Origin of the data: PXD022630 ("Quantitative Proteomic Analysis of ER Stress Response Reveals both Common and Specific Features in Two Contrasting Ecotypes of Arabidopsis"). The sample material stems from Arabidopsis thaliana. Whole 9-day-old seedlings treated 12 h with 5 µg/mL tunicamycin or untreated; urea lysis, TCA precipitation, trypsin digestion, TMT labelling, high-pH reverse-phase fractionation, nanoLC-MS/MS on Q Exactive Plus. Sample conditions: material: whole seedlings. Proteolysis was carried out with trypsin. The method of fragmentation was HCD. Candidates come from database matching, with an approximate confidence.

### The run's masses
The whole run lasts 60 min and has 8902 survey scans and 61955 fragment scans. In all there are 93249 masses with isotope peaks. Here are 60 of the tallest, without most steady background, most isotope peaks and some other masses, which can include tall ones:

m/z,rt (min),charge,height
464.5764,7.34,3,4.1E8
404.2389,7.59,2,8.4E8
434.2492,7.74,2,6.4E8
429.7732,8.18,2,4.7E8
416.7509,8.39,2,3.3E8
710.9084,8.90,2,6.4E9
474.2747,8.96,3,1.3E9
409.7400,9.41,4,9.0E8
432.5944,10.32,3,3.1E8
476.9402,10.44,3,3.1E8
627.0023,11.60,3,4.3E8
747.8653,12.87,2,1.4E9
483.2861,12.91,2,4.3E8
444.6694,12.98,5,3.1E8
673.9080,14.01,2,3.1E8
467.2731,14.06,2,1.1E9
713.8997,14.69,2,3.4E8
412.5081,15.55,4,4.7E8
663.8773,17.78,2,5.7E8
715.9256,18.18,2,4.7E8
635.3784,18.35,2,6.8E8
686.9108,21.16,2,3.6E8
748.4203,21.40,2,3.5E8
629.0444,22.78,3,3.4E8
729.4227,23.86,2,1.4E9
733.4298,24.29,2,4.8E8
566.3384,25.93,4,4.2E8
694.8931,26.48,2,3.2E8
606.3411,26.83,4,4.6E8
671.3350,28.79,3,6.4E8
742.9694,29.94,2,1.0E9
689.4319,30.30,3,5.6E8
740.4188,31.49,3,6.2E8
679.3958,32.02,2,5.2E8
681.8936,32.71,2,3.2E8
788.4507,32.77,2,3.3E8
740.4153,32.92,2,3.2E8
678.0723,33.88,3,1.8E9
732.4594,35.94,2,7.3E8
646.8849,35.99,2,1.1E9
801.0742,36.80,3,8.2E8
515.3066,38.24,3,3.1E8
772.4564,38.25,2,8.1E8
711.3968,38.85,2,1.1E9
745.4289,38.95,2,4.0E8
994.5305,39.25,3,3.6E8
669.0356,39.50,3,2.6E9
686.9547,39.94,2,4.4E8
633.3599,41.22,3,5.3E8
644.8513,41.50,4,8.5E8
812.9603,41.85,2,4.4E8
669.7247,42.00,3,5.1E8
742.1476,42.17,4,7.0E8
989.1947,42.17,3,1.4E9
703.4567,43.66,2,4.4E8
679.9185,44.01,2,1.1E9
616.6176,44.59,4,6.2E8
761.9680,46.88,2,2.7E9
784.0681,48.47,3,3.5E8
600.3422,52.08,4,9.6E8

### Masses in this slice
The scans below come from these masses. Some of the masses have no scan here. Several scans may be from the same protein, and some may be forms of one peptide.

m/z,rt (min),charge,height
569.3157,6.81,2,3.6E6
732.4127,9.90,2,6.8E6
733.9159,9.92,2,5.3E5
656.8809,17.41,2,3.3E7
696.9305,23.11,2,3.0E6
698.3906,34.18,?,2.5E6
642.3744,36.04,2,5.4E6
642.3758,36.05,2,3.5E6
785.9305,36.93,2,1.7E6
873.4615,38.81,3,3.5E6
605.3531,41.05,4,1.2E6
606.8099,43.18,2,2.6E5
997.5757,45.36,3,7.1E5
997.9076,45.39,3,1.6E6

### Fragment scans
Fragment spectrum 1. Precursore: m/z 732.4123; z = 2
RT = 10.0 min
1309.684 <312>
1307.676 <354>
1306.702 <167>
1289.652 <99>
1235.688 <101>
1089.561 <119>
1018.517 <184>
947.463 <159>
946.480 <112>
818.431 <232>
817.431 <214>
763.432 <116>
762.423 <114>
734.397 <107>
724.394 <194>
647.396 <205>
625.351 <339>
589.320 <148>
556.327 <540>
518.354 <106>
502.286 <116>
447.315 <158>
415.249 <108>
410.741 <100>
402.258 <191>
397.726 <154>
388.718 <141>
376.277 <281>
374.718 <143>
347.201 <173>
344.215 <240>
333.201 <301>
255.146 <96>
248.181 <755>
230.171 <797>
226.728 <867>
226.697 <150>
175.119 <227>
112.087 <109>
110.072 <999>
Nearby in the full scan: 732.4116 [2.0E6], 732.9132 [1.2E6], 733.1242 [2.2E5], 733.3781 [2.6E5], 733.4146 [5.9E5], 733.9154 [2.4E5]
Call: [TMT6plex]-NASSIDEAAK[TMT6plex]
Match confidence: confident, 99%
From: Hydroxymethylglutaryl-CoA synthase (HMGS, P54873)
Annotation:
230.171: cleaved tag
344.215: b1
376.277: y1
415.249: b2
447.315: y2
502.286: b3
518.354: y3
589.320: b4
647.396: y4
762.423: y5
817.431: b6
946.480: b7

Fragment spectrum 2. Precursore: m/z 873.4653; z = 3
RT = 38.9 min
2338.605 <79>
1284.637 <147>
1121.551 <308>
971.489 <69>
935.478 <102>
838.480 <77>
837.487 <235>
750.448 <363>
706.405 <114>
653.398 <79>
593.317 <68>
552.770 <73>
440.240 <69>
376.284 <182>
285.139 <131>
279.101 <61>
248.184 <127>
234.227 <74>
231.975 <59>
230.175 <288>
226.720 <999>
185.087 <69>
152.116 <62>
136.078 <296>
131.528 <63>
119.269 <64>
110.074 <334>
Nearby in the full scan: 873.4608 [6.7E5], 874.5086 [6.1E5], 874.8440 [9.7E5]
Call: [TMT6plex]-EFSINDADYIVFHSPYNK[TMT6plex] selected as M+1
Match confidence: confident, 99%
From: Hydroxymethylglutaryl-CoA synthase (HMGS, P54873)
Annotation:
110.074: imm(H)
136.078: imm(Y)
230.175: cleaved tag
279.101: internal DY
285.139: internal FH
376.284: y1
593.317: b3
653.398: y3
706.405: b4
750.448: y4
837.487: y5
838.480: y5+i
935.478: b6
1121.551: b8
1284.637: b9

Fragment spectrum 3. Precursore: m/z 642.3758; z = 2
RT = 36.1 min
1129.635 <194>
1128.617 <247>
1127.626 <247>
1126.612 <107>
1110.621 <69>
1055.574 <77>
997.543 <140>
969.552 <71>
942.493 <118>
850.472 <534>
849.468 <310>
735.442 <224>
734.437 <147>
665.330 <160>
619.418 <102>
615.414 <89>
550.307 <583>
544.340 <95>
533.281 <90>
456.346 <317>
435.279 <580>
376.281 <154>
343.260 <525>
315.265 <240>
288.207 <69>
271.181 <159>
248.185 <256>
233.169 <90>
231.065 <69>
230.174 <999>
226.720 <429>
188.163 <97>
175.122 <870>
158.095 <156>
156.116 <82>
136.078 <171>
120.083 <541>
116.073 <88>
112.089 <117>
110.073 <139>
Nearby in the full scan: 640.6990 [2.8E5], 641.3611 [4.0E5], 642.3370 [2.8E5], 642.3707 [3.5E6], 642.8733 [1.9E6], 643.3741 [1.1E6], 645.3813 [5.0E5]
Call: [TMT6plex]-LLYN[Deamidated]DFLR
Match confidence: confident, 99%
From: Hydroxymethylglutaryl-CoA synthase (HMGS, P54873)
Annotation:
112.089: imm(R-17)
120.083: imm(F)
136.078: imm(Y)
158.095: y1-17
175.122: y1
230.174: cleaved tag
231.065: internal N[Deamidated]D
271.181: y2-17
288.207: y2
315.265: a1
343.260: b1
435.279: y3
456.346: b2
533.281: y4-17
550.307: y4
619.418: b3
665.330: y5
734.437: b4
849.468: b5

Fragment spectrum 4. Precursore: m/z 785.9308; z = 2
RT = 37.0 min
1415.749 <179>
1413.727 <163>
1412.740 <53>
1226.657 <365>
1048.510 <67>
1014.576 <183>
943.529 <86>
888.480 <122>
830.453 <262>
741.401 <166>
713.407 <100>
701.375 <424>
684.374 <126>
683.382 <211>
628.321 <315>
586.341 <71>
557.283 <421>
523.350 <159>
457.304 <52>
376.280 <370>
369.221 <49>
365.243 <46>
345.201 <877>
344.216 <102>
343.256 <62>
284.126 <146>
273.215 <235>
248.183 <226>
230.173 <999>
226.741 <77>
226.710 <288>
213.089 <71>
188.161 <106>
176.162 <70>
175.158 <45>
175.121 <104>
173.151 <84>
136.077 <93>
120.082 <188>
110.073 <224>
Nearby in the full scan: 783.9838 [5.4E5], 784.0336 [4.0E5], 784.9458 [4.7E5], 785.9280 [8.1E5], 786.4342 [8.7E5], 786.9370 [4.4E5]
Call: [TMT6plex]-DPN[Deamidated]AIFC[Carbamidomethyl]FK[TMT6plex]
Match confidence: confident, 98%
From: Small ribosomal subunit protein eS24y (RPS24B, Q8LC83)
Annotation:
120.082: imm(F)
213.089: internal PN[Deamidated]
230.173: cleaved tag
284.126: internal PN[Deamidated]A
345.201: b1
376.280: y1
523.350: y2
557.283: b3
628.321: b4
683.382: y3
684.374: y3+i
713.407: a5
741.401: b5
830.453: y4
888.480: b6
943.529: y5
1014.576: y6
1048.510: b7
1226.657: y8

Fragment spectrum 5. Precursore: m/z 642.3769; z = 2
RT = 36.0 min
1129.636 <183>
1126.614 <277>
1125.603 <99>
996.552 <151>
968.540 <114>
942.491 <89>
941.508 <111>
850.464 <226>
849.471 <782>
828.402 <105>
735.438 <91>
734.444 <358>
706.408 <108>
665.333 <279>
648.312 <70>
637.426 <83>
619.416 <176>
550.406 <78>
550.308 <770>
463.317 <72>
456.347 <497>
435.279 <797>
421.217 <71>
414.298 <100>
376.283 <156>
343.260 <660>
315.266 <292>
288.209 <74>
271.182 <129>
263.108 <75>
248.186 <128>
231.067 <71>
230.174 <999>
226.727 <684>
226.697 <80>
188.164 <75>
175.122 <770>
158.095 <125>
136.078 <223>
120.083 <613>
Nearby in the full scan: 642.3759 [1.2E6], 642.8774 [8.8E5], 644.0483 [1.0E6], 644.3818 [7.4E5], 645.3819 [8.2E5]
Same precursor as scan 3 and at about the same time. Recurring here: that scan's b3, b4, b5, y1, y2, y3, y4 and y5.
Call: [TMT6plex]-LLYN[Deamidated]DFLR
Match confidence: confident, 99%
From: Hydroxymethylglutaryl-CoA synthase (HMGS, P54873)
Annotation:
120.083: imm(F)
136.078: imm(Y)
158.095: y1-17
175.122: y1
230.174: cleaved tag
231.067: internal N[Deamidated]D
263.108: internal DF
271.182: y2-17
288.209: y2
315.266: a1
343.260: b1
435.279: y3
456.347: b2
550.308: y4
619.416: b3
648.312: y5-17
665.333: y5
734.444: b4
735.438: b4+i
828.402: y6
849.471: b5
850.464: b5+i
968.540: a6
996.552: b6

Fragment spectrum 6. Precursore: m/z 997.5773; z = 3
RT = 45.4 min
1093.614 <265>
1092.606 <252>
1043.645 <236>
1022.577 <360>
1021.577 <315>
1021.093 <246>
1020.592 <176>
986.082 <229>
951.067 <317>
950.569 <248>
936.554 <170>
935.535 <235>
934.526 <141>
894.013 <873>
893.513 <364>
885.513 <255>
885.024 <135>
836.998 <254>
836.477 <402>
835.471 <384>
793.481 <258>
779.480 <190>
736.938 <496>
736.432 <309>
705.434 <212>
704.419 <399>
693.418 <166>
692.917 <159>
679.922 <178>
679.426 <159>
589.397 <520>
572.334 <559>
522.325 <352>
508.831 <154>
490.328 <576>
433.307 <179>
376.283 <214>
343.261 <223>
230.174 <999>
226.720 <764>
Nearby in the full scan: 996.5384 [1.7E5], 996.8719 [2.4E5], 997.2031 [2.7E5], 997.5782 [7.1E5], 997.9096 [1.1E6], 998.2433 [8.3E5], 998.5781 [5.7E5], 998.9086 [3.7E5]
Call: [TMT6plex]-LNDNK[TMT6plex]PPFSISNIASVMDVGGK[TMT6plex]
Match confidence: confident, 99%
From: Hydroxymethylglutaryl-CoA synthase (HMGS, P54873)
Annotation:
230.174: cleaved tag
343.261: b1
376.283: y1
433.307: y2
490.328: y3
522.325: b5^2
572.334: b3
589.397: y4
692.917: b8^2
693.418: b8^2+i
704.419: y5
705.434: y5+i
736.432: b9^2
736.938: b9^2+i
835.471: y6
836.477: y6+i
893.513: b12^2
934.526: y7
1020.592: b15-17^2
1021.093: b15-17^2+i
1021.577: y8
1022.577: y8+i
1043.645: b5
1092.606: y9
1093.614: y9+i

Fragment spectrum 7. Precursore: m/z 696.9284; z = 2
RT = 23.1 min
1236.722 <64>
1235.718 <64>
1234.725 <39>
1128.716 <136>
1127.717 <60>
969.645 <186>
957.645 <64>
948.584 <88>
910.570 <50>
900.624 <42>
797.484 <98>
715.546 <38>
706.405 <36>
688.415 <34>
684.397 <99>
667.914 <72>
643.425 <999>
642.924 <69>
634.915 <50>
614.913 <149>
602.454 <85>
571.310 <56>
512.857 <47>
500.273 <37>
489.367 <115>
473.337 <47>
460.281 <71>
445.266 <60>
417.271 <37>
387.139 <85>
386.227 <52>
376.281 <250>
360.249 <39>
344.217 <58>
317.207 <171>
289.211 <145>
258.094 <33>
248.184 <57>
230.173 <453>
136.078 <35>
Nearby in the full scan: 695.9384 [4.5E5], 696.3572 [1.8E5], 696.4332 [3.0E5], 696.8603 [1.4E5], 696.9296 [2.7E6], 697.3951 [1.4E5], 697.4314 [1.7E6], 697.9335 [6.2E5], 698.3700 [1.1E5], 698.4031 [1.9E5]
Call: [TMT6plex]-NTPGGFTLK[TMT6plex]
Match confidence: confident, 99%
From: hypothetical protein (AT9943_LOCUS1053, A0A7G2DS91)
Annotation:
230.173: cleaved tag
344.217: b1
376.281: y1
417.271: a2
445.266: b2
489.367: y2
688.415: prec-17^2
948.584: y7

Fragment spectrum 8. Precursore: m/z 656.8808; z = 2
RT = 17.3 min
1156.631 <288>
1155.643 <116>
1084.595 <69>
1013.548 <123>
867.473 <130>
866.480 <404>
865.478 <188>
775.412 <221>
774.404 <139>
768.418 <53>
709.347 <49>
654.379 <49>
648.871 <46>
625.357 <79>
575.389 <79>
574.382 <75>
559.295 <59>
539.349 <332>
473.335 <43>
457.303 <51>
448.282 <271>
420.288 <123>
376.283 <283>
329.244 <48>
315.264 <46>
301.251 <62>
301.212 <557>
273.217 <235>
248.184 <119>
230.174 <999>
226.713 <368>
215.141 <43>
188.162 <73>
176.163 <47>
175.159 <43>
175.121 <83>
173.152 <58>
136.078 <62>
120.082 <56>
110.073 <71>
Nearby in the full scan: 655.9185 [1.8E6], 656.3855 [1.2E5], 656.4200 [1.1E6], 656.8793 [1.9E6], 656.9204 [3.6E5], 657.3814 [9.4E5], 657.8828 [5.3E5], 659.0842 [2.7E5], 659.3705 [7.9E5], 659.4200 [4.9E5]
Call: [TMT6plex]-AFPNDYK[TMT6plex]
Match confidence: confident, 99%
From: MLP-like protein 423 (MLP423, Q93VR4)
Annotation:
120.082: imm(F)
136.078: imm(Y)
230.174: cleaved tag
273.217: a1
301.212: b1
376.283: y1
420.288: a2
448.282: b2
539.349: y2
654.379: y3
768.418: y4
774.404: b5
865.478: y5

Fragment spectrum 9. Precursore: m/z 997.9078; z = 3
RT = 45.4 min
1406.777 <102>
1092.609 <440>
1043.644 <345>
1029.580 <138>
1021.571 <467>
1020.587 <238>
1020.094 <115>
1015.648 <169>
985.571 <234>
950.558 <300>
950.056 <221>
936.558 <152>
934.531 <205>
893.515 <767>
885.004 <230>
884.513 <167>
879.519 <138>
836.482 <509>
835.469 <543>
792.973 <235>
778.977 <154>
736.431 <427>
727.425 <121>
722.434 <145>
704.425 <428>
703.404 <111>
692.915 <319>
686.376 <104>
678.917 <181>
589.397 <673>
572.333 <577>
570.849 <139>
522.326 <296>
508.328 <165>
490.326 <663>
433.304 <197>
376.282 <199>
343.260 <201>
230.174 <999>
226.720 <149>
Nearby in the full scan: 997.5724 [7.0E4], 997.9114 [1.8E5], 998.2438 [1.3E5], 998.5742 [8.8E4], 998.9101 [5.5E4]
Call: [TMT6plex]-LNDNK[TMT6plex]PPFSISNIASVMDVGGK[TMT6plex] selected as M+1
Match confidence: confident, 99%
From: Hydroxymethylglutaryl-CoA synthase (HMGS, P54873)
Annotation:
230.174: cleaved tag
343.260: b1
376.282: y1
433.304: y2
490.326: y3
522.326: b5^2
570.849: b6^2
572.333: b3
589.397: y4
686.376: b4
692.915: b8^2
704.425: y5
727.425: b9-18^2
736.431: b9^2
792.973: b10^2
835.469: y6
836.482: b11^2
884.513: b12-18^2
885.004: b12-17^2
893.515: b12^2
934.531: y7
950.056: b13^2
950.558: b13^2+i
985.571: b14^2
1015.648: a5
1020.094: b15-18^2
1020.587: b15-17^2
1021.571: y8
1043.644: b5
1092.609: y9
1406.777: y12

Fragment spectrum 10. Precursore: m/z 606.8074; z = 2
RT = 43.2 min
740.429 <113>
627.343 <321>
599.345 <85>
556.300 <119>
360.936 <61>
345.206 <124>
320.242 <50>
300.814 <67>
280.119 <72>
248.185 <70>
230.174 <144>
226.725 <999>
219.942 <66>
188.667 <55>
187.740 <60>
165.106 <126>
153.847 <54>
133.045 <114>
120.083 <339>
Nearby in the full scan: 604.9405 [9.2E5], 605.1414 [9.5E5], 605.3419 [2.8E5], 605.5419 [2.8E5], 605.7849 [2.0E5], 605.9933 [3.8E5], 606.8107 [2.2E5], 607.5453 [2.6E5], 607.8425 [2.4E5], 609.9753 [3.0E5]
Call: [TMT6plex]-DPNAIFC[Carbamidomethyl]F
Match confidence: confident, 99%
From: Small ribosomal subunit protein eS24y (RPS24B, Q8LC83)
Annotation:
120.083: imm(F)
133.045: imm(C(cam))
230.174: cleaved tag
345.206: b1
556.300: b3
627.343: b4
740.429: b5

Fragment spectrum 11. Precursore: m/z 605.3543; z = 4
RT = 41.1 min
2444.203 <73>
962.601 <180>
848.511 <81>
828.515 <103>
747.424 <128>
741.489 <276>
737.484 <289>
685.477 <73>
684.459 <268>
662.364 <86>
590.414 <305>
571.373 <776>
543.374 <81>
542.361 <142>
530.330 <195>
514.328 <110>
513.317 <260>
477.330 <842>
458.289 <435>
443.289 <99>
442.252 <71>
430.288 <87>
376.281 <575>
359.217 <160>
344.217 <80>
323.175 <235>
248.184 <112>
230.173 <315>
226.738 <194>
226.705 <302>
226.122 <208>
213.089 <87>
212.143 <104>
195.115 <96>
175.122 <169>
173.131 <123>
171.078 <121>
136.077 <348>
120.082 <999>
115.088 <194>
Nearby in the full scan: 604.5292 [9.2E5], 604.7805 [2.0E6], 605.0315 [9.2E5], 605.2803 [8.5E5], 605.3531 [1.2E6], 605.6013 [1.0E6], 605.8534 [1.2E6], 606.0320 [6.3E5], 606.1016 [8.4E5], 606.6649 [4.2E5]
Call: [TMT6plex]-EVILGSTSLDDPPQFITK[TMT6plex]
Match confidence: confident, 99%
From: hypothetical protein (AT9943_LOCUS1053, A0A7G2DS91)
Annotation:
120.082: imm(F)
195.115: internal PP
213.089: internal DP
226.122: internal PQ
230.173: cleaved tag
323.175: internal PPQ
359.217: b1
376.281: y1
430.288: a2
458.289: b2
477.330: y2
530.330: y7^2
543.374: a3
571.373: b3
590.414: y3
684.459: b4
737.484: y4
741.489: b5
828.515: b6
848.511: y5-17
962.601: y6

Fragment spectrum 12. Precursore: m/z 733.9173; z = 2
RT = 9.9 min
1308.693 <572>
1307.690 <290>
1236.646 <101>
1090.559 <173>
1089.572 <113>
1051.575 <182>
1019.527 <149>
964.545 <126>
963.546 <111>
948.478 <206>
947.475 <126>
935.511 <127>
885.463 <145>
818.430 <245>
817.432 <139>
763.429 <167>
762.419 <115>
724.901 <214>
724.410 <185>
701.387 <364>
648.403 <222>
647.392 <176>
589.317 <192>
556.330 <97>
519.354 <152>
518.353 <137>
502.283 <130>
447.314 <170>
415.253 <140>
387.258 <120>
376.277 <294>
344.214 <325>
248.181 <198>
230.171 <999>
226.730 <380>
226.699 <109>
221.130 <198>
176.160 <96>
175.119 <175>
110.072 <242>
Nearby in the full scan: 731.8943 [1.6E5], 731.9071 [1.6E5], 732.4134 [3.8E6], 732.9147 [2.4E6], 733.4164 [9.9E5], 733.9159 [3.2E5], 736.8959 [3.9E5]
Call: [TMT6plex]-NASSIDEAAK[TMT6plex] selected as M+3
Match confidence: fairly confident, 90%
From: Hydroxymethylglutaryl-CoA synthase (HMGS, P54873)
Annotation:
230.171: cleaved tag
344.214: b1
376.277: y1
387.258: a2
415.253: b2
447.314: y2
502.283: b3
518.353: y3
519.354: y3+i
589.317: b4
647.392: y4
648.403: y4+i
762.419: y5
763.429: y5+i
817.432: b6
818.430: b6+i

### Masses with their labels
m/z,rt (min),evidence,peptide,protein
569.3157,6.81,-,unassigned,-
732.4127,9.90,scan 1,[TMT6plex]-NASSIDEAAK[TMT6plex],HMGS
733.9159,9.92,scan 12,[TMT6plex]-NASSIDEAAK[TMT6plex] selected as M+3,HMGS
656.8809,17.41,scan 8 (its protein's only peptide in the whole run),[TMT6plex]-AFPNDYK[TMT6plex],MLP423 (rests on one peptide)
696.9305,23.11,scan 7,[TMT6plex]-NTPGGFTLK[TMT6plex],hypothetical protein (A0A7G2DS91)
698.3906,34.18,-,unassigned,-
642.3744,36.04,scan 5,[TMT6plex]-LLYN[Deamidated]DFLR,HMGS
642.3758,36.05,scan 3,[TMT6plex]-LLYN[Deamidated]DFLR,HMGS
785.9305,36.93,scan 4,[TMT6plex]-DPN[Deamidated]AIFC[Carbamidomethyl]FK[TMT6plex],RPS24B
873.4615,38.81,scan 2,[TMT6plex]-EFSINDADYIVFHSPYNK[TMT6plex] selected as M+1,HMGS
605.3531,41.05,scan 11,[TMT6plex]-EVILGSTSLDDPPQFITK[TMT6plex],hypothetical protein (A0A7G2DS91)
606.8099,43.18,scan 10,[TMT6plex]-DPNAIFC[Carbamidomethyl]F,RPS24B
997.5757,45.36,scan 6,[TMT6plex]-LNDNK[TMT6plex]PPFSISNIASVMDVGGK[TMT6plex],HMGS
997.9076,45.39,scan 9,[TMT6plex]-LNDNK[TMT6plex]PPFSISNIASVMDVGGK[TMT6plex] selected as M+1,HMGS

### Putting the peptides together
- Scans 1, 2, 3, 5, 6, 9 and 12: 4 peptides of Hydroxymethylglutaryl-CoA synthase (HMGS, P54873). These scans cover residues 235-252, 261-278 and 370-391 of its 461 residues.
- Scans 4 and 10: 2 peptides of Small ribosomal subunit protein eS24y (RPS24B, Q8LC83). These scans cover residues 53-61 of its 133 residues.
- Scans 7 and 11: 2 peptides of hypothetical protein (AT9943_LOCUS1053, A0A7G2DS91). These scans cover residues 1760-1768 and 1897-1914 of its 1931 residues.